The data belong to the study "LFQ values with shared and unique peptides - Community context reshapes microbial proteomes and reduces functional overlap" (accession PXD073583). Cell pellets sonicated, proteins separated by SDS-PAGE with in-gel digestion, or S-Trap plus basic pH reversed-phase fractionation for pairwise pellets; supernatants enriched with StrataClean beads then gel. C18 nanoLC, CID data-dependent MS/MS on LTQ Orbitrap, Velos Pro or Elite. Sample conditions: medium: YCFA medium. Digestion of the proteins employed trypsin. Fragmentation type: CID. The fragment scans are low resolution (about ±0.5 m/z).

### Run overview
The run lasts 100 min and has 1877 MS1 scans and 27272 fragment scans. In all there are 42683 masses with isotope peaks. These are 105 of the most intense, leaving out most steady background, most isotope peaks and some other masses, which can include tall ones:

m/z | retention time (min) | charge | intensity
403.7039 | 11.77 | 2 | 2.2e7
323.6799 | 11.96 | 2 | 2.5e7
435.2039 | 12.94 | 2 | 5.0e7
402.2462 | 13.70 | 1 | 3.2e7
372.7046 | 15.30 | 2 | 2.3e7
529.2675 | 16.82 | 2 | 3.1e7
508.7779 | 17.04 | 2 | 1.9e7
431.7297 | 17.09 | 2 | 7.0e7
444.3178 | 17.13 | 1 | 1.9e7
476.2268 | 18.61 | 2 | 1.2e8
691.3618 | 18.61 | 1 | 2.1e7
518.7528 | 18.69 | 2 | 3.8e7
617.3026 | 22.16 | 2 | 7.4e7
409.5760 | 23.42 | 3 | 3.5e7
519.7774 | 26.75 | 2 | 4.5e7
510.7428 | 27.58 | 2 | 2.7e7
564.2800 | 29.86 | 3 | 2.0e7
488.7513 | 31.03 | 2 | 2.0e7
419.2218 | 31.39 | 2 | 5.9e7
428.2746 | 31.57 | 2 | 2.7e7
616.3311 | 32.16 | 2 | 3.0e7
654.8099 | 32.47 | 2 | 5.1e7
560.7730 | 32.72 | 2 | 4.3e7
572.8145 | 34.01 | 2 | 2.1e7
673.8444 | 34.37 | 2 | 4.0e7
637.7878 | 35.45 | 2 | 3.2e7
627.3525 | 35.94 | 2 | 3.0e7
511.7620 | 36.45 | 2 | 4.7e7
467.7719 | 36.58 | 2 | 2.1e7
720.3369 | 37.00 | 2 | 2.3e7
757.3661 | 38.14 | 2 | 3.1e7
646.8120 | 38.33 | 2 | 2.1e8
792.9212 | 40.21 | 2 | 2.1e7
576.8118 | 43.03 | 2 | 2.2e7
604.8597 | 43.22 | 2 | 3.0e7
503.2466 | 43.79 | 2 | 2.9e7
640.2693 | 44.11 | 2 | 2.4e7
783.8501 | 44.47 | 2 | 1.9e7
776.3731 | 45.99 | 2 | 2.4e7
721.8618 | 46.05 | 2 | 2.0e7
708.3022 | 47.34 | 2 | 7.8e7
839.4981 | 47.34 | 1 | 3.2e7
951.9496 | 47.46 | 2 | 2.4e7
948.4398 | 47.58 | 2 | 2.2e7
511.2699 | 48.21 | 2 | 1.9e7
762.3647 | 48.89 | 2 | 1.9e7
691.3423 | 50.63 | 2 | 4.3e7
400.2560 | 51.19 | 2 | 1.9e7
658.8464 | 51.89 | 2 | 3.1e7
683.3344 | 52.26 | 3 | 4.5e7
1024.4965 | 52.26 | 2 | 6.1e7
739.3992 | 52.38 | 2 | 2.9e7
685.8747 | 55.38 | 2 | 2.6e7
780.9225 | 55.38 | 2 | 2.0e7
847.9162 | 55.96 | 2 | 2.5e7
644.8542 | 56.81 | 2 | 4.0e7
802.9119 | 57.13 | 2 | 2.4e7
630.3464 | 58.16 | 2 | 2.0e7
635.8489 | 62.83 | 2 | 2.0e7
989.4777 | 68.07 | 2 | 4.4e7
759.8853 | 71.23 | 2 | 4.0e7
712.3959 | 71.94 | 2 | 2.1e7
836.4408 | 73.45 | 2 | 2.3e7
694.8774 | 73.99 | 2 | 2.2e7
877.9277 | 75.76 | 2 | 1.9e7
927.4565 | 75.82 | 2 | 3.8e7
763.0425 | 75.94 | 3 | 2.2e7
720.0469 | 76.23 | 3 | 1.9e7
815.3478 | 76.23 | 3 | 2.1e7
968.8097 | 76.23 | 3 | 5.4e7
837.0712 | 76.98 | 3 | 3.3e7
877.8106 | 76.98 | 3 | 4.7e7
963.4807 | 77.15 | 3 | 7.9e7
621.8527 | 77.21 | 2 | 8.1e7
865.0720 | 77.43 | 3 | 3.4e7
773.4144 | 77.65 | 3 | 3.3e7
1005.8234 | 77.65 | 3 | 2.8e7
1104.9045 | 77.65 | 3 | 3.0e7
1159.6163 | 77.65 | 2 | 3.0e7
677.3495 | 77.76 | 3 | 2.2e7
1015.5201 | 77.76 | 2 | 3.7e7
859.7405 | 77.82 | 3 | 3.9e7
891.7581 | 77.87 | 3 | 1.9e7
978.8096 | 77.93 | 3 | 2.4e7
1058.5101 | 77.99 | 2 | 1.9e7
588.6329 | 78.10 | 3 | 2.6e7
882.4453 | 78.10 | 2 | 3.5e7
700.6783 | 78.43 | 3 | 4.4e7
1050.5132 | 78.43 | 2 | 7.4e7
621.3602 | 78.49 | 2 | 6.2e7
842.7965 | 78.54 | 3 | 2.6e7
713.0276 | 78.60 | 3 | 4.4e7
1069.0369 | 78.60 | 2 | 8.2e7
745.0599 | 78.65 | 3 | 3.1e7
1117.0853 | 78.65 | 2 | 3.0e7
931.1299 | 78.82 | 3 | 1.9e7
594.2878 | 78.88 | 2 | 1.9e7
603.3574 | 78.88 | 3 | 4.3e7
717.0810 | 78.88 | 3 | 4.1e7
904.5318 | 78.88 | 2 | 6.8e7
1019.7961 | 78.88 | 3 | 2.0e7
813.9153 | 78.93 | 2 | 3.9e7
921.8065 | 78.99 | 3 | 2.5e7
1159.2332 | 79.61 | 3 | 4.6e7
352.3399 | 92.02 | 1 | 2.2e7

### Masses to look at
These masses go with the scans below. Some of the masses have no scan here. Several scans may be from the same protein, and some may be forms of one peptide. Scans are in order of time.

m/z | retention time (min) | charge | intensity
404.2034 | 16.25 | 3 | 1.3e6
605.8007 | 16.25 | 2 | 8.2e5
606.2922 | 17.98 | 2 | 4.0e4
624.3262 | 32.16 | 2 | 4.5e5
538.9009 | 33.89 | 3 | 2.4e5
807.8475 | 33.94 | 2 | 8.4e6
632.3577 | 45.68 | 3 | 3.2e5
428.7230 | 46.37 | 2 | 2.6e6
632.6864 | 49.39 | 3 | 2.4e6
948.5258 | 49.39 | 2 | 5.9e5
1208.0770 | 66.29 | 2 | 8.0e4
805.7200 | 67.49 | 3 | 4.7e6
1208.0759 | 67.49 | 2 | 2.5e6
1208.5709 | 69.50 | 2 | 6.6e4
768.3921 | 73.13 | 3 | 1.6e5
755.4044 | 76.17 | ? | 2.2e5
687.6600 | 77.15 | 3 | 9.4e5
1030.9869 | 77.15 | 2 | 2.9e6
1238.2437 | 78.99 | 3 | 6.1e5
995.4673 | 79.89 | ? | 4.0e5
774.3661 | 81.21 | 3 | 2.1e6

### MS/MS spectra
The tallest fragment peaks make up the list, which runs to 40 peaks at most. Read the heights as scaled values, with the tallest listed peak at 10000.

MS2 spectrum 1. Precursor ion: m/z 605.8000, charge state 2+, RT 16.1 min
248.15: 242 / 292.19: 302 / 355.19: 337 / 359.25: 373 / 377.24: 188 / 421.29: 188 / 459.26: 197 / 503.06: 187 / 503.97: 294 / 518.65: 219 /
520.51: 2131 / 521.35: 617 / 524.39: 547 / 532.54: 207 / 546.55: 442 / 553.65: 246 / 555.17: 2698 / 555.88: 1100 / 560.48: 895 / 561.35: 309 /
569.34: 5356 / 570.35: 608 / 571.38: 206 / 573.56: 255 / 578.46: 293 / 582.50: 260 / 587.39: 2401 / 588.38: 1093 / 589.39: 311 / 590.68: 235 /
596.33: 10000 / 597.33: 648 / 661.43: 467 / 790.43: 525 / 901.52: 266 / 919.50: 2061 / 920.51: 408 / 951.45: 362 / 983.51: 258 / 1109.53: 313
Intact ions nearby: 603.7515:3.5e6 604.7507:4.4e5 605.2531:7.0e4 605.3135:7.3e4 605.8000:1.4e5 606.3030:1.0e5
Match: YKEETGNEIK
ID confidence: firm
Next best: nothing close
Peak identities:
596.33 → precursor-H2O 2+
919.50 → y8
560.48 → y5
790.43 → y7
661.43 → y6
920.51 → y8 13C
951.45 → b8
561.35 → y5 13C
292.19 → b2
901.52 → y8-H2O
421.29 → b3

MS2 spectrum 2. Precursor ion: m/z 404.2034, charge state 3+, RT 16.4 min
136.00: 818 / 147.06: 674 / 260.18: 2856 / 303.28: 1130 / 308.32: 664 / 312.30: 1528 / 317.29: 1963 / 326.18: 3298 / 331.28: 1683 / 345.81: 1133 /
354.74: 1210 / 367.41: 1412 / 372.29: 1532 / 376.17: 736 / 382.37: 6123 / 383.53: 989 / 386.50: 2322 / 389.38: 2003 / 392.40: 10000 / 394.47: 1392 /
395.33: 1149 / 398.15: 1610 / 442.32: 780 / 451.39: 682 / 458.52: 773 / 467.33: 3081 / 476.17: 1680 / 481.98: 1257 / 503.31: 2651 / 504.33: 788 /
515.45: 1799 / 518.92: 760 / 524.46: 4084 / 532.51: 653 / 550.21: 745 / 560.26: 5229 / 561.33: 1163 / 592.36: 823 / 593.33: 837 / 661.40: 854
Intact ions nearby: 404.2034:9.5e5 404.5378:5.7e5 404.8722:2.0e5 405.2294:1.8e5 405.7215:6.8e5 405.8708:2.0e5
Match: YKEETGNEIK
ID confidence: firm
Next best: nothing close
Peak identities:
560.26 → y5
524.46 → y9 2+
326.18 → b5 2+
467.33 → b8-H2O 2+
260.18 → y2
503.31 → y4
389.38 → y3
317.29 → b5-H2O 2+
515.45 → y9-H2O 2+
331.28 → y6 2+
476.17 → b8 2+
372.29 → y3-NH3
354.74 → b6 2+
561.33 → y5 13C
345.81 → b6-H2O 2+
661.40 → y6
136.00 → imm(Y)
504.33 → y4 13C
550.21 → b4
451.39 → y8-H2O 2+
147.06 → y1

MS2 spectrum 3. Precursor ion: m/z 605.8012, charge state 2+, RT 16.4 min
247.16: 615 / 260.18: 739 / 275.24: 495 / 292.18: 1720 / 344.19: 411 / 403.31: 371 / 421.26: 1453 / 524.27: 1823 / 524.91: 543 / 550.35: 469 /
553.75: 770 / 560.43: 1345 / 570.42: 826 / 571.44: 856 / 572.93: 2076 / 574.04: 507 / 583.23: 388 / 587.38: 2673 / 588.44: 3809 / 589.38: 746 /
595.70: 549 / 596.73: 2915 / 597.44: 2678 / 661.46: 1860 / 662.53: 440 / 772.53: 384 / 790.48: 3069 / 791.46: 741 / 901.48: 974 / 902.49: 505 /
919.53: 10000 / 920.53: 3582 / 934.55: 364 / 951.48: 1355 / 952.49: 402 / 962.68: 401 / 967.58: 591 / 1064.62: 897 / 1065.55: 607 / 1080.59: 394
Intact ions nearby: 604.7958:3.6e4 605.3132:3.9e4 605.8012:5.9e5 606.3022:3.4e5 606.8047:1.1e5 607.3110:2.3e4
The same neutral mass as scan 2, at another charge and at about the same time. Shared peaks include scan 2's b4, y2, y5 and y6.
Match: YKEETGNEIK
ID confidence: firm
Next best: nothing close
Peak identities:
919.53 → y8
920.53 → y8 13C
790.48 → y7
596.73 → precursor-H2O 2+
661.46 → y6
292.18 → b2
421.26 → b3
951.48 → b8
560.43 → y5
901.48 → y8-H2O
1064.62 → b9
791.46 → y7 13C
260.18 → y2
1065.55 → b9 13C
275.24 → b2-NH3
550.35 → b4
662.53 → y6 13C
952.49 → b8 13C
772.53 → y7-H2O
403.31 → b3-H2O
934.55 → b8-NH3

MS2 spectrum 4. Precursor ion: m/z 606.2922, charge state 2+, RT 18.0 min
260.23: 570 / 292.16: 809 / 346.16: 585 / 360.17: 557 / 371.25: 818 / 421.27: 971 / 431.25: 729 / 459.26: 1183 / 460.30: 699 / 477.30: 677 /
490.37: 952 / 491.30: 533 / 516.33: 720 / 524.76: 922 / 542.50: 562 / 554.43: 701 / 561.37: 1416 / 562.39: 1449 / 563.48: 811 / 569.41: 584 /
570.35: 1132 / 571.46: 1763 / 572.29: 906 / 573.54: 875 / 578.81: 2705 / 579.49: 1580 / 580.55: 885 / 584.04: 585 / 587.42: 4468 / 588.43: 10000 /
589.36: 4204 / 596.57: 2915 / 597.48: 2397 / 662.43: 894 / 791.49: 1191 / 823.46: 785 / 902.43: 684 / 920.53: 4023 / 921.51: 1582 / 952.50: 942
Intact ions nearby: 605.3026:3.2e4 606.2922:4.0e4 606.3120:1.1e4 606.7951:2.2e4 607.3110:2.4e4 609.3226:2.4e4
Compared with scan 3, the neutral mass is about 0.98 Da heavier. Recurring here: that scan's b2, b3 and y2.
Match: YKEETGN[Deamidated]EIK
ID confidence: firm
Next best: nothing close
Peak identities:
920.53 → y8
921.51 → y8 13C
561.37 → y5
791.49 → y7
421.27 → b3
952.50 → b8
662.43 → y6
371.25 → y3-H2O
292.16 → b2
823.46 → b7
902.43 → y8-H2O
260.23 → y2

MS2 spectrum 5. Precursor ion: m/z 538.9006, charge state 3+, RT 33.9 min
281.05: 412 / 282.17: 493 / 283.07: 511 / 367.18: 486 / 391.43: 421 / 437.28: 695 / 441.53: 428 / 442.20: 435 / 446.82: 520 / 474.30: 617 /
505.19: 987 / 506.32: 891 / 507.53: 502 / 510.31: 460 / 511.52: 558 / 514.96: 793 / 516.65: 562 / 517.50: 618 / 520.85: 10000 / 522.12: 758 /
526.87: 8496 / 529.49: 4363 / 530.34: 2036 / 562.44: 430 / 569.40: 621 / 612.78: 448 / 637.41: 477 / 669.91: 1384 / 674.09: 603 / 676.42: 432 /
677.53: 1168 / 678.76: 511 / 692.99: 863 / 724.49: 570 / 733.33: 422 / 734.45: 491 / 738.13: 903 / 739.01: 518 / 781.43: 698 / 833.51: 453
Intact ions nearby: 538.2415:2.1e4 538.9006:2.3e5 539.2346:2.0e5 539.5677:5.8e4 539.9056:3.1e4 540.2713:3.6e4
Match: EEGGSSDATGSYDAIR
ID confidence: good
Next best: nothing close
Peak identities:
669.91 → y14-H2O 2+
781.43 → y7
474.30 → y4
724.49 → y6
367.18 → b8 2+
637.41 → y5
733.33 → b8

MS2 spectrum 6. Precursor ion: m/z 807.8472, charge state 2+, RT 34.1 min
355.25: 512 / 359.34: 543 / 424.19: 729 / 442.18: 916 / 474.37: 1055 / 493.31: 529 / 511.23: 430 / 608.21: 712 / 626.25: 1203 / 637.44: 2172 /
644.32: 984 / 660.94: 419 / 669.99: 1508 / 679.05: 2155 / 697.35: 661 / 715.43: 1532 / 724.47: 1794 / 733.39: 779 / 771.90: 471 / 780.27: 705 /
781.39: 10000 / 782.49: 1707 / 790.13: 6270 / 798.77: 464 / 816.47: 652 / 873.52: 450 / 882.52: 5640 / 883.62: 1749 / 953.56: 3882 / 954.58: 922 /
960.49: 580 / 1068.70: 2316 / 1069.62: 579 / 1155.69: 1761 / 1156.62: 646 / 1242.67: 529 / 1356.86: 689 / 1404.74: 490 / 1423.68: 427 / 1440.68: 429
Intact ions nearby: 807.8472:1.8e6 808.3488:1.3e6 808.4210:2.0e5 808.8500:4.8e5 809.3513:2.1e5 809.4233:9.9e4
The same neutral mass as scan 5, in a different charge state and at about the same time. Shared peaks include that scan's b8, y4, y5, y6 and y7.
Match: EEGGSSDATGSYDAIR
ID confidence: firm
Next best: nothing close
Peak identities:
781.39 → y7
882.52 → y8
953.56 → y9
1068.70 → y10
637.44 → y5
679.05 → y14 2+
724.47 → y6
1155.69 → y11
883.62 → y8 13C
782.49 → y7 13C
715.43 → b8-H2O
669.99 → y14-H2O 2+
474.37 → y4
644.32 → b7-H2O
954.58 → y9 13C
442.18 → b5-H2O
733.39 → b8
816.47 → b9-H2O
1156.62 → y11 13C
960.49 → b11-H2O
1069.62 → y10 13C
359.34 → y3
1242.67 → y12
355.25 → b4-H2O
873.52 → b10-H2O
1440.68 → b15
1423.68 → b15-NH3

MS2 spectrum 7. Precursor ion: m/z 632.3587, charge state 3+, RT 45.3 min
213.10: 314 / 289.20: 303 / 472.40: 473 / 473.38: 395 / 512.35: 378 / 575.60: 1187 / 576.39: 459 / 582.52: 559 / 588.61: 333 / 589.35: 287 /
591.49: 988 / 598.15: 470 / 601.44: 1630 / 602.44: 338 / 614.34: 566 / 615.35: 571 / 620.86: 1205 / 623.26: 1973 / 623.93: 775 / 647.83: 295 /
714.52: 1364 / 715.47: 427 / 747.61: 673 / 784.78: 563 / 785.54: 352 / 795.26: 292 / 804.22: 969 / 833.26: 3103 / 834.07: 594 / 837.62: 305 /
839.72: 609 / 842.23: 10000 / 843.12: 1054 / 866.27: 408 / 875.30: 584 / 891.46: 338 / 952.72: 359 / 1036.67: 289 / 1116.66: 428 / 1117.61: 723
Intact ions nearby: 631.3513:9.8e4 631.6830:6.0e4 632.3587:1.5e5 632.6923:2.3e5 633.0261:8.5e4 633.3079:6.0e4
Match: LVNGKPEVDTQLQALAAK
ID confidence: firm
Next best: nothing close
Peak identities:
842.23 → y16 2+
833.26 → y16-H2O 2+
601.44 → y6
714.52 → y7
591.49 → b11 2+ or b6-H2O
804.22 → b15 2+
839.72 → b16 2+
875.30 → b17 2+
472.40 → y9 2+
715.47 → y7 13C
512.35 → b5
952.72 → b9
891.46 → y17 2+
602.44 → y6 13C
213.10 → b2
837.62 → b8
289.20 → y3
647.83 → b12 2+

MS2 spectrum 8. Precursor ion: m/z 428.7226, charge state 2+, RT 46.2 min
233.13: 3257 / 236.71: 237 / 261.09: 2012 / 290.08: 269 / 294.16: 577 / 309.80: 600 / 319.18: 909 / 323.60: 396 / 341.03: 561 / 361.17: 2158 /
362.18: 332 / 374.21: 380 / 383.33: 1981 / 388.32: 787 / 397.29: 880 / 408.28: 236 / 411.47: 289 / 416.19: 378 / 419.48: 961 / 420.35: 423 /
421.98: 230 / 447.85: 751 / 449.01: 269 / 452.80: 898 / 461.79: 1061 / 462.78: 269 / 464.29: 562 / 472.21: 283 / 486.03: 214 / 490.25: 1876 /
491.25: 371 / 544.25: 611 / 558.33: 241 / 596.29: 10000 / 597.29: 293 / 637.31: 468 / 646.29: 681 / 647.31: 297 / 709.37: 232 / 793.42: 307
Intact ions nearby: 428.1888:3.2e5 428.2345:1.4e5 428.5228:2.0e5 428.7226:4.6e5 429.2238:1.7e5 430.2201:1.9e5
Match: FIGMFNK
ID confidence: speculative
Next best: nothing close
Peak identities:
596.29 → y5
233.13 → a2
261.09 → y2 or b2
419.48 → precursor-H2O 2+
597.29 → y5 13C
290.08 → a3
408.28 → y3
709.37 → y6

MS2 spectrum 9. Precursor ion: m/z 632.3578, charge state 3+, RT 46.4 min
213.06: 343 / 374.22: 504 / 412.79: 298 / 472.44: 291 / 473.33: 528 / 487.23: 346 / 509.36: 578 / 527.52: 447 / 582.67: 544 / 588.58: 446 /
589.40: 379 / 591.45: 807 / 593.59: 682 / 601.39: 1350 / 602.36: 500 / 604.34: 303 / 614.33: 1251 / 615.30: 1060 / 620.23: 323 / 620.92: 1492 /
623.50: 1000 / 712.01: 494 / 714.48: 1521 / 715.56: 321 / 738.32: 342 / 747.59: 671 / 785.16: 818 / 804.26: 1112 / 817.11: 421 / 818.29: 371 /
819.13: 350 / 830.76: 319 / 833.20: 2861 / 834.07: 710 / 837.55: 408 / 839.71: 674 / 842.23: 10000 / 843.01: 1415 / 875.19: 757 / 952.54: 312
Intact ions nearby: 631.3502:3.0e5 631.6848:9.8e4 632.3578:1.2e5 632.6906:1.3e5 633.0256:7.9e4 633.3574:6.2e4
The same precursor as scan 7. Shared peaks include scan 7's b9, b15 2+, b16 2+, b17 2+, y6, y7, y9 2+ and y16 2+.
Match: LVNGKPEVDTQLQALAAK
ID confidence: firm
Next best: nothing close
Peak identities:
842.23 → y16 2+
833.20 → y16-H2O 2+
714.48 → y7
601.39 → y6
804.26 → b15 2+
785.16 → y15 2+
591.45 → b11 2+ or b6-H2O
875.19 → b17 2+
839.71 → b16 2+
473.33 → y5
602.36 → y6 13C
712.01 → b13 2+
527.52 → b10 2+
837.55 → b8
213.06 → b2
715.56 → y7 13C
952.54 → b9
472.44 → y9 2+

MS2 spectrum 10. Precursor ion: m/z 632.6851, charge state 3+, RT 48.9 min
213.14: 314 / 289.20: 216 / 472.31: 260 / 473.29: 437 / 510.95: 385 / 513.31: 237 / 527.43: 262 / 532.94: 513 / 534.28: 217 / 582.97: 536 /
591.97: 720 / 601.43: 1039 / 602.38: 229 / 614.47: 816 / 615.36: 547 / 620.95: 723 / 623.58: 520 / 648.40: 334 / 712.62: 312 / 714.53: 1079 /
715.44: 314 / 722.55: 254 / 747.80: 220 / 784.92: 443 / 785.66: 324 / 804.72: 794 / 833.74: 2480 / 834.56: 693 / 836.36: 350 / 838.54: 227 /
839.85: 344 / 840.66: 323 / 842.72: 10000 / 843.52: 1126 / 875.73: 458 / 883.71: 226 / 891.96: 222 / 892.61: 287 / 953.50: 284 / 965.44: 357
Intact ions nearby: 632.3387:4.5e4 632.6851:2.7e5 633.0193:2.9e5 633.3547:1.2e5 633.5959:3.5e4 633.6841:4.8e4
Relative to scan 7, the neutral mass is about 0.98 Da heavier. Shared peaks include scan 7's b2, b15 2+, b17 2+, y3, y6, y7, y9 2+ and y17 2+.
Match: LVN[Deamidated]GKPEVDTQLQALAAK
ID confidence: good
Next best: nothing close
Peak identities:
842.72 → y16 2+ or y8
833.74 → y16-H2O 2+
714.53 → y7
601.43 → y6
804.72 → b15 2+
591.97 → b11 2+
875.73 → b17 2+
784.92 → y15 2+
473.29 → y5
648.40 → b12 2+
213.14 → b2
715.44 → y7 13C
712.62 → b13 2+
953.50 → b9
472.31 → y9 2+
513.31 → b5
602.38 → y6 13C
838.54 → b8
891.96 → y17 2+
289.20 → y3

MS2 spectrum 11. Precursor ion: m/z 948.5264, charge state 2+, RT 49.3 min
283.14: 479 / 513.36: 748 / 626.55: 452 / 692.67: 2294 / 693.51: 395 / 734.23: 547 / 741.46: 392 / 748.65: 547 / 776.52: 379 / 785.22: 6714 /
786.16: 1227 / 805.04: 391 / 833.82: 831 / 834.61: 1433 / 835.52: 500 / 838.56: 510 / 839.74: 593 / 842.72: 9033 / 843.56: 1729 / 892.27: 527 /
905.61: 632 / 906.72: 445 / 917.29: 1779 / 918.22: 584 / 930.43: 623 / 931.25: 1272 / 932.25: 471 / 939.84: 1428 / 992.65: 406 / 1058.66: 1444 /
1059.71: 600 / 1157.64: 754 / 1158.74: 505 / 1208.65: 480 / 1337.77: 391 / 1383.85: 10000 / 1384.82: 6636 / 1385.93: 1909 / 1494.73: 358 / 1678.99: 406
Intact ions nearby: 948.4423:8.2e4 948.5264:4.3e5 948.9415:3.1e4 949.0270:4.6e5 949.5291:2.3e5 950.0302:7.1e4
Same neutral mass as scan 10, in a different charge state and at about the same time. Shared peaks include scan 10's b5, b8, y15 2+ and y17 2+.
Match: LVN[Deamidated]GKPEVDTQLQALAAK
ID confidence: fair
Next best: nothing close
Peak identities:
1383.85 → y13
842.72 → y8 or y16 2+
785.22 → y15 2+
1384.82 → y13 13C
692.67 → y13 2+
1058.66 → y10
939.84 → precursor-H2O 2+
1157.64 → y11
513.36 → b5
1059.71 → y10 13C
892.27 → y17 2+
838.56 → b8
1158.74 → y11 13C
1678.99 → b16
1494.73 → b14

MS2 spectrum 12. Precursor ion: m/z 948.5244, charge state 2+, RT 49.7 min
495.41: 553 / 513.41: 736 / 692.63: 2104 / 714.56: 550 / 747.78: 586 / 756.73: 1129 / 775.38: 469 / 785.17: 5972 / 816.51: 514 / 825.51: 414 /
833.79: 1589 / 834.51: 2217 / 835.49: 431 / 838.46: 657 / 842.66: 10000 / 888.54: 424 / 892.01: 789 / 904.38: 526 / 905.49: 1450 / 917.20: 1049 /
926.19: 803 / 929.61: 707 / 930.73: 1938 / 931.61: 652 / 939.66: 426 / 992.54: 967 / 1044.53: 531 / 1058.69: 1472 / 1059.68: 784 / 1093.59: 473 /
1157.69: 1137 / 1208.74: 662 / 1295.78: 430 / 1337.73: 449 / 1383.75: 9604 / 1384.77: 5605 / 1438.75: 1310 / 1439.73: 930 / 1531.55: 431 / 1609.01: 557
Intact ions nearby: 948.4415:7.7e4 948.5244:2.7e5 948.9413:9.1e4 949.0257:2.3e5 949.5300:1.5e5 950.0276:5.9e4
The same neutral mass as scan 10, in a different charge state. Shared peaks include scan 10's b5, b8, y7, y15 2+ and y17 2+.
Match: LVN[Deamidated]GKPEVDTQLQALAAK
ID confidence: good
Next best: nothing close
Peak identities:
842.66 → y8
1383.75 → y13
785.17 → y15 2+
1384.77 → y13 13C
692.63 → y13 2+
833.79 → y16-H2O 2+
1058.69 → y10
1157.69 → y11
756.73 → y14 2+
892.01 → y17 2+
1059.68 → y10 13C
513.41 → b5
838.46 → b8
495.41 → b5-H2O
714.56 → y7
1295.78 → b12
939.66 → precursor-H2O 2+
825.51 → y8-NH3

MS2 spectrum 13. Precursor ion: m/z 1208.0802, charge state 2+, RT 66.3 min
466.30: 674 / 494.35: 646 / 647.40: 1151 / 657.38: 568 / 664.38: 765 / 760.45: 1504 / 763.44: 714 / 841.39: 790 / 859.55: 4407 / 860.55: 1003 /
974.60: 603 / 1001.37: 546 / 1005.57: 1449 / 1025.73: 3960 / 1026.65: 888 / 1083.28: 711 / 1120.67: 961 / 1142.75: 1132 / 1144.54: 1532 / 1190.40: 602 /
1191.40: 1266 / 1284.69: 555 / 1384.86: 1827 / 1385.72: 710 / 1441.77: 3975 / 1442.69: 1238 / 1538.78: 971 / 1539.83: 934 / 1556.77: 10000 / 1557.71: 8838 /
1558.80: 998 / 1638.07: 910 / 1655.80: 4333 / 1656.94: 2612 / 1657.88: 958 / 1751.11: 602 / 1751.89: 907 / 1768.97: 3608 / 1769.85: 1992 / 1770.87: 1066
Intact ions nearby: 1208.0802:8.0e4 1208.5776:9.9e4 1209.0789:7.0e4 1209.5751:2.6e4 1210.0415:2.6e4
Match: YSDPALLVDGTYDNQVGNFAAGK
ID confidence: firm
Next best: nothing close
Peak identities:
1556.77 → y15
1557.71 → y15 13C
859.55 → b8
1655.80 → y16
1441.77 → y14
1025.73 → y20 2+
1768.97 → y17
1656.94 → y16 13C
1769.85 → y17 13C
1384.86 → y13
760.45 → b7
1005.57 → y10
1442.69 → y14 13C
647.40 → b6
860.55 → b8 13C
1538.78 → y15-H2O
1120.67 → y11
1539.83 → y15-H2O 13C
1751.89 → b16
841.39 → b8-H2O
664.38 → y7
763.44 → y8
1083.28 → y21 2+
1385.72 → y13 13C
974.60 → b9
1751.11 → y17-H2O

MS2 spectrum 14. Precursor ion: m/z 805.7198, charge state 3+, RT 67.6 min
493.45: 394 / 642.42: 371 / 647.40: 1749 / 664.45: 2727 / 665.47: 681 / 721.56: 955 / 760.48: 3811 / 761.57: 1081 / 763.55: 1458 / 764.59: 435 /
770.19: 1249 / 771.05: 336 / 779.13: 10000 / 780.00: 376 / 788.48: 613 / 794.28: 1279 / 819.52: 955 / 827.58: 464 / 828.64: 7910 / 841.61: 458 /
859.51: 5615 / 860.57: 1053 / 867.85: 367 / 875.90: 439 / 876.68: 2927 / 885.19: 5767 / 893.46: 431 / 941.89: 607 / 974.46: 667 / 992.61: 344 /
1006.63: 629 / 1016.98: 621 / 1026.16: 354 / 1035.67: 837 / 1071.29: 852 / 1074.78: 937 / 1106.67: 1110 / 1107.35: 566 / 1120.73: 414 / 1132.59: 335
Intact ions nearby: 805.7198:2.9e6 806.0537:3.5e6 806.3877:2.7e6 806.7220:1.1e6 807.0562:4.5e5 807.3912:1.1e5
Same neutral mass as scan 13, at another charge. Recurring here: scan 13's b6, b7, b8, b9, y7, y8 and y11.
Match: YSDPALLVDGTYDNQVGNFAAGK
ID confidence: good
Next best: nothing close
Peak identities:
779.13 → y15 2+
828.64 → y16 2+
885.19 → y17 2+
859.51 → b8
760.48 → b7
876.68 → b16 2+
664.45 → y7
647.40 → b6
763.55 → y8
1106.67 → b21 2+
761.57 → b7 13C
860.57 → b8 13C
721.56 → y14 2+
819.52 → y16-H2O 2+
1071.29 → b20 2+
1035.67 → b19 2+
665.47 → y7 13C
974.46 → b9
841.61 → b8-H2O
764.59 → y8 13C
1120.73 → y11
493.45 → y5
642.42 → y12 2+
1132.59 → b11

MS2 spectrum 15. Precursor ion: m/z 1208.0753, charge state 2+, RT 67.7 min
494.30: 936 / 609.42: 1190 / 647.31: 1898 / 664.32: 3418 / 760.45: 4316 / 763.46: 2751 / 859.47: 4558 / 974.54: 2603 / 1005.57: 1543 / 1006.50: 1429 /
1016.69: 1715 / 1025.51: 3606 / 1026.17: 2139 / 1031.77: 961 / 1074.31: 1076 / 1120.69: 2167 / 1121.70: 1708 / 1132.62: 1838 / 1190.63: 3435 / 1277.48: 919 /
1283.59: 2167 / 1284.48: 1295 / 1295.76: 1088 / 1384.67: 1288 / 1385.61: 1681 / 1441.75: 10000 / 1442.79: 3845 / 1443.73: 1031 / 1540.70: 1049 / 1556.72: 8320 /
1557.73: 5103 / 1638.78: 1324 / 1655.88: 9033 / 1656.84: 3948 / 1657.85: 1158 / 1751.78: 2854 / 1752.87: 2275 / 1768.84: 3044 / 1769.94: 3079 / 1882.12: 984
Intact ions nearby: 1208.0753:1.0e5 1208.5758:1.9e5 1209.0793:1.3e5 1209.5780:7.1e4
The same neutral mass as scan 14, in a different charge state and at about the same time. Recurring here: that scan's b6, b7, b8, b9, b11, y7, y8 and y11.
Match: YSDPALLVDGTYDNQVGNFAAGK
ID confidence: firm
Next best: nothing close
Peak identities:
1441.75 → y14
1655.88 → y16
1556.72 → y15
1557.73 → y15 13C
859.47 → b8
760.45 → b7
1656.84 → y16 13C
1442.79 → y14 13C
1025.51 → y20 2+
664.32 → y7
1769.94 → y17 13C
1768.84 → y17
1751.78 → b16
763.46 → y8
974.54 → b9
1752.87 → b16 13C
1120.69 → y11
1283.59 → y12
647.31 → b6
1132.62 → b11
1016.69 → y20-H2O 2+
1121.70 → y11 13C
1005.57 → y10
1638.78 → y16-NH3
1284.48 → y12 13C
1384.67 → y13
1295.76 → b12
1074.31 → y21-H2O 2+
1882.12 → y18

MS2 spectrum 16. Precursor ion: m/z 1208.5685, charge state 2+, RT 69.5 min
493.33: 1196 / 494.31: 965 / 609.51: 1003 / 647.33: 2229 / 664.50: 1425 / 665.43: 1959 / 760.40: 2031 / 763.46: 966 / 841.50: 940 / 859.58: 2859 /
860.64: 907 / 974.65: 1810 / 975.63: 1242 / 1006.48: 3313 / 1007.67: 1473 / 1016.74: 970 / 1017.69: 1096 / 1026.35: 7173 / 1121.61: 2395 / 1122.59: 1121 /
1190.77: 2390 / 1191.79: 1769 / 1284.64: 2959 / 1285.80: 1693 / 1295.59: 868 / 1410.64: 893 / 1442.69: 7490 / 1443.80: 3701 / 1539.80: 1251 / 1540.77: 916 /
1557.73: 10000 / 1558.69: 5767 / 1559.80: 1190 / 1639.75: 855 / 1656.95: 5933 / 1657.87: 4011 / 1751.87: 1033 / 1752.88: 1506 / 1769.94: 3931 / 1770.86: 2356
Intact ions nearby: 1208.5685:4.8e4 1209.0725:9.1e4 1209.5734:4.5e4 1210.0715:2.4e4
Against scan 13, the neutral mass is about 0.98 Da heavier. Recurring here: scan 13's b6, b7, b8, b9, y7 and y8.
Match: YSDPALLVDGTYDN[Deamidated]QVGNFAAGK
ID confidence: fair
Next best: YSDPALLVDGTYDNQ[Deamidated]VGNFAAGK (speculative); YSDPALLVDGTYDNQVGN[Deamidated]FAAGK (speculative)
Peak identities (top candidate):
1557.73 → y15
1442.69 → y14
1026.35 → y20 2+
1656.95 → y16
1558.69 → y15 13C
1657.87 → y16 13C
1769.94 → y17
1443.80 → y14 13C
1006.48 → y10
1284.64 → y12
859.58 → b8
1121.61 → y11
1770.86 → y17 13C
647.33 → b6
760.40 → b7
974.65 → b9
1285.80 → y12 13C
1752.88 → b16
1007.67 → y10 13C
664.50 → y7
1539.80 → y15-H2O
975.63 → b9 13C
493.33 → y5
1122.59 → y11 13C
1751.87 → y17-H2O
763.46 → y8
841.50 → b8-H2O
860.64 → b8 13C
1410.64 → b13
1295.59 → b12
1639.75 → y16-NH3

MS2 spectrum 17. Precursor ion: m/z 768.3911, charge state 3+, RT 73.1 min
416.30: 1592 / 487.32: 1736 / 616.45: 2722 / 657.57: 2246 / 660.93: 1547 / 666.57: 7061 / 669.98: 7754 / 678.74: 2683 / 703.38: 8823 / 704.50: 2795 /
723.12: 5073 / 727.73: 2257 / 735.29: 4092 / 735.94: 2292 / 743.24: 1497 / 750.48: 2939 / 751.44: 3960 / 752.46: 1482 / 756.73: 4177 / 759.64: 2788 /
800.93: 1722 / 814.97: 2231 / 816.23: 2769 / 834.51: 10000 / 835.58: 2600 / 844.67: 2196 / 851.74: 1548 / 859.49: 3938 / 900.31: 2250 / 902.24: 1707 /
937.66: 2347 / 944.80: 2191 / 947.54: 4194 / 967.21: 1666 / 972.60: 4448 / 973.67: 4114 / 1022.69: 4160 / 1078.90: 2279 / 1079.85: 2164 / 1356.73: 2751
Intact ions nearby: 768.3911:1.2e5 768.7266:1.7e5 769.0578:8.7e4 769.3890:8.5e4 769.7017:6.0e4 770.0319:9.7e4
Match: LNAMATAGELPDTAIMSEAGVLK
ID confidence: firm
Next best: nothing close
Peak identities:
834.51 → y8
703.38 → y7
669.98 → b14-H2O 2+
666.57 → y13 2+
723.12 → y14 2+
972.60 → b10
947.54 → y9
1022.69 → b21 2+
735.29 → b15 2+
859.49 → b9
704.50 → y7 13C
816.23 → y16 2+
1356.73 → b14
616.45 → y6
678.74 → b14 2+
835.58 → y8 13C
937.66 → y19 2+
657.57 → y13-H2O 2+
844.67 → b17 2+
944.80 → b19 2+
487.32 → y5
800.93 → b16 2+
902.24 → y18 2+
416.30 → y4
851.74 → y17 2+

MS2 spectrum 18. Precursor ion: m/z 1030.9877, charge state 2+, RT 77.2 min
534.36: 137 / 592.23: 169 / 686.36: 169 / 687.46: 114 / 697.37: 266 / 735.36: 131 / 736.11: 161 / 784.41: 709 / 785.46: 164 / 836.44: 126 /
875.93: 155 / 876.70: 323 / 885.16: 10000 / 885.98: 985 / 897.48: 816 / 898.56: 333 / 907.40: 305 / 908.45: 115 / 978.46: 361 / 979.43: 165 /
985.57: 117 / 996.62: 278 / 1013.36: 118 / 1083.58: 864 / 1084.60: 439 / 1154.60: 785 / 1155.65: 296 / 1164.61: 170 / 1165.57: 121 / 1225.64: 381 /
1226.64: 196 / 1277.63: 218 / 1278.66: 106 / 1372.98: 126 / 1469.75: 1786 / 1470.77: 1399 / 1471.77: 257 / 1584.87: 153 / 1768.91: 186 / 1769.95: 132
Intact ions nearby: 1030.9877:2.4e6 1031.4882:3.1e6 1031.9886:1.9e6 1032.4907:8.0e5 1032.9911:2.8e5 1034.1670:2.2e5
Match: YEPSDPFAASVISYMQAGK
ID confidence: firm
Next best: nothing close
Peak identities:
885.16 → y17 2+
1469.75 → y14
1470.77 → y14 13C
1083.58 → y10
897.48 → y8
1154.60 → y11
784.41 → y7
1084.60 → y10 13C
1225.64 → y12
978.46 → b9
898.56 → y8 13C
907.40 → b8
1155.65 → y11 13C
996.62 → y9
697.37 → y6
1277.63 → b12
1226.64 → y12 13C
592.23 → b5
785.46 → y7 13C
908.45 → b8 13C
1278.66 → b12 13C

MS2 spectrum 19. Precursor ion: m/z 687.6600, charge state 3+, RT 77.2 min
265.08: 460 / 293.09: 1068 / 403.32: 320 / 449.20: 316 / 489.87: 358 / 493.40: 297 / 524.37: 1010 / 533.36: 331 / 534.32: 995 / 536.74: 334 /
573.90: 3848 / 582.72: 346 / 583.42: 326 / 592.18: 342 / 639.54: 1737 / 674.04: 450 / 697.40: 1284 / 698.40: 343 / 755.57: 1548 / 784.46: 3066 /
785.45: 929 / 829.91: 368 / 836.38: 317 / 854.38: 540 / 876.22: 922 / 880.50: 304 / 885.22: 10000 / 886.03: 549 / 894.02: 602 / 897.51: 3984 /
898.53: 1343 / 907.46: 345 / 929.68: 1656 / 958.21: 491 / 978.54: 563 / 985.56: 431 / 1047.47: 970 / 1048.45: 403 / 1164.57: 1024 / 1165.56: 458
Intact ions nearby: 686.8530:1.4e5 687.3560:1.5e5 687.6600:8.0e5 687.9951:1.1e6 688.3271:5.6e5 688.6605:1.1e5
The same neutral mass as scan 18, in a different charge state and at about the same time. Shared peaks include that scan's b5, b8, y6, y7, y8 and y17 2+.
Match: YEPSDPFAASVISYMQAGK
ID confidence: firm
Next best: nothing close
Peak identities:
885.22 → y17 2+
897.51 → y8
573.90 → b11-H2O 2+
784.46 → y7
639.54 → b12 2+
929.68 → b17 2+
755.57 → b14-H2O 2+
898.53 → y8 13C
697.40 → y6
293.09 → b2
1164.57 → b11
524.37 → b10-H2O 2+
534.32 → y5
1047.47 → b10-H2O
785.45 → y7 13C
876.22 → y17-H2O 2+
894.02 → b16 2+
958.21 → b18 2+
265.08 → a2
1165.56 → b11 13C
674.04 → b13-H2O 2+
1048.45 → b10-H2O 13C
829.91 → b15 2+
907.46 → b8
698.40 → y6 13C
592.18 → b5
403.32 → y4
836.38 → b7
880.50 → y8-NH3

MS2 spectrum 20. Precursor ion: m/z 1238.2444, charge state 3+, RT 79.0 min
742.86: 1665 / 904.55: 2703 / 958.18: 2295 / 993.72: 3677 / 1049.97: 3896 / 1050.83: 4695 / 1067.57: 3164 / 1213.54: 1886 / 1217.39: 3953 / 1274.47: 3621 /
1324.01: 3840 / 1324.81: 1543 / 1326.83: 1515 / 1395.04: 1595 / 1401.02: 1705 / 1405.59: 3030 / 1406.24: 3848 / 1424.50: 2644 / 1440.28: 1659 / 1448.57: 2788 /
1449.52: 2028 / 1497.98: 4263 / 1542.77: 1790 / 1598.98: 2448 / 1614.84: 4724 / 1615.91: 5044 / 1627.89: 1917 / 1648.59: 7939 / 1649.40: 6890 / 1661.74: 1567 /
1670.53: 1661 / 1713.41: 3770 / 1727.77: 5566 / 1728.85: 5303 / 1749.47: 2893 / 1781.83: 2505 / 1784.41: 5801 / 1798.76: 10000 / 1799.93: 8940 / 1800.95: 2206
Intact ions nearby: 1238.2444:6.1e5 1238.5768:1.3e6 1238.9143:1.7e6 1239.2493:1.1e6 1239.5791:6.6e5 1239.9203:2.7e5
Match: VGFAPYAFEDGMDTIIAGPSSYWAVYSEGNVEAAK
ID confidence: tentative
Next best: nothing close
Peak identities:
1798.76 → b17
1799.93 → b17 13C
1648.59 → b31 2+
1727.77 → b16
1728.85 → b16 13C
1615.91 → b15 13C
1614.84 → b15
1049.97 → y20 2+
1324.01 → b25 2+
993.72 → y19 2+
1274.47 → b24 2+
1067.57 → y10
1405.59 → b26 2+
1448.57 → b27 2+
904.55 → y9
1598.98 → b30 2+
958.18 → y18 2+

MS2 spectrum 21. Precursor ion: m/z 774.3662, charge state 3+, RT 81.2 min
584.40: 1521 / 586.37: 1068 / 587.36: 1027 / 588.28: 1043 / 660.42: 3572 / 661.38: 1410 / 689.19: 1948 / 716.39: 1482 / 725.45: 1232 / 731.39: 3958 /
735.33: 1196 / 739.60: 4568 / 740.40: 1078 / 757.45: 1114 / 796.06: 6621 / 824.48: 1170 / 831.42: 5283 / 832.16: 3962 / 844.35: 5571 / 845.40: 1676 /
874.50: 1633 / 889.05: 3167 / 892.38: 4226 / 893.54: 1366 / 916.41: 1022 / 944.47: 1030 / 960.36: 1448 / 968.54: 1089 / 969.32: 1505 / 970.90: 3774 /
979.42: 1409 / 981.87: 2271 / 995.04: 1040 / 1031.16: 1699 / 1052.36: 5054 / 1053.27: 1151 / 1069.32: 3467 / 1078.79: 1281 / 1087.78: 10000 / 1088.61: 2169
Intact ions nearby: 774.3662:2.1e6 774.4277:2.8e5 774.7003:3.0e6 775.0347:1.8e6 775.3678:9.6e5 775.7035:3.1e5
Match: GSLDESGFVSTIGQVIADYYAE
ID confidence: tentative
Next best: nothing close
Peak identities:
1087.78 → b21 2+
796.06 → b16 2+
844.35 → y7
831.42 → b17 2+
1052.36 → b20 2+
739.60 → b15 2+
892.38 → b9
731.39 → y6
970.90 → b19 2+
660.42 → y5
889.05 → b18 2+
845.40 → y7 13C
661.38 → y5 13C
979.42 → b10
893.54 → b9 13C
588.28 → b12-H2O 2+

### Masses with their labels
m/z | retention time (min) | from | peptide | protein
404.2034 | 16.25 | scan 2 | YKEETGNEIK | Raffinose/stachyose/melibiose transport system substrate-binding protein (A0A1M5Z072)
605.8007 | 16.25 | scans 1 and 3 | YKEETGNEIK | Raffinose/stachyose/melibiose transport system substrate-binding protein (A0A1M5Z072)
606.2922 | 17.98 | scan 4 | YKEETGN[Deamidated]EIK | Raffinose/stachyose/melibiose transport system substrate-binding protein (A0A1M5Z072)
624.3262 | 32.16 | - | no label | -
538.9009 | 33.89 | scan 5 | EEGGSSDATGSYDAIR | Raffinose/stachyose/melibiose transport system substrate-binding protein (A0A1M5Z072)
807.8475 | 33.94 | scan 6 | EEGGSSDATGSYDAIR | Raffinose/stachyose/melibiose transport system substrate-binding protein (A0A1M5Z072)
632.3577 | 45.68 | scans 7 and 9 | LVNGKPEVDTQLQALAAK | Raffinose/stachyose/melibiose transport system substrate-binding protein (A0A1M5Z072)
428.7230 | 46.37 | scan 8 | FIGMFNK (only a guess) | Raffinose/stachyose/melibiose transport system substrate-binding protein (A0A1M5Z072), if the peptide is right
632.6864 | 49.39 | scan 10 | LVN[Deamidated]GKPEVDTQLQALAAK | Raffinose/stachyose/melibiose transport system substrate-binding protein (A0A1M5Z072)
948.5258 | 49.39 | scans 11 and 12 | LVN[Deamidated]GKPEVDTQLQALAAK | Raffinose/stachyose/melibiose transport system substrate-binding protein (A0A1M5Z072)
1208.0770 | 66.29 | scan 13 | YSDPALLVDGTYDNQVGNFAAGK | Raffinose/stachyose/melibiose transport system substrate-binding protein (A0A1M5Z072)
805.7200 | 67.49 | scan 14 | YSDPALLVDGTYDNQVGNFAAGK | Raffinose/stachyose/melibiose transport system substrate-binding protein (A0A1M5Z072)
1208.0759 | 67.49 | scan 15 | YSDPALLVDGTYDNQVGNFAAGK | Raffinose/stachyose/melibiose transport system substrate-binding protein (A0A1M5Z072)
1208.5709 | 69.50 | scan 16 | YSDPALLVDGTYDN[Deamidated]QVGNFAAGK (site uncertain) | Raffinose/stachyose/melibiose transport system substrate-binding protein (A0A1M5Z072)
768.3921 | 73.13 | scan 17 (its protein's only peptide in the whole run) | LNAMATAGELPDTAIMSEAGVLK | Multiple sugar transport system substrate-binding protein (A0A1M5PZ88) (rests on one peptide)
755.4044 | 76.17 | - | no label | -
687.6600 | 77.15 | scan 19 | YEPSDPFAASVISYMQAGK | Raffinose/stachyose/melibiose transport system substrate-binding protein (A0A1M5Z072)
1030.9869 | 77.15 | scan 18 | YEPSDPFAASVISYMQAGK | Raffinose/stachyose/melibiose transport system substrate-binding protein (A0A1M5Z072)
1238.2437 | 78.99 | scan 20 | VGFAPYAFEDGMDTIIAGPSSYWAVYSEGNVEAAK (uncertain) | Raffinose/stachyose/melibiose transport system substrate-binding protein (A0A1M5Z072), if the peptide is right
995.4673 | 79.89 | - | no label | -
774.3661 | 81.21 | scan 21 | GSLDESGFVSTIGQVIADYYAE (uncertain) | Raffinose/stachyose/melibiose transport system substrate-binding protein (A0A1M5Z072), if the peptide is right

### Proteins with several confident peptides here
- Scans 1, 2, 3, 4, 5, 6, 7, 9, 10, 12, 13, 14, 15, 16, 18 and 19: 5 peptides of Raffinose/stachyose/melibiose transport system substrate-binding protein (SAMN02745229_01877, A0A1M5Z072, Butyrivibrio fibrisolvens). These scans cover residues 35-78, 258-280 and 369-387 of its 435 residues. Scans 8, 11, 20 and 21 may belong here too.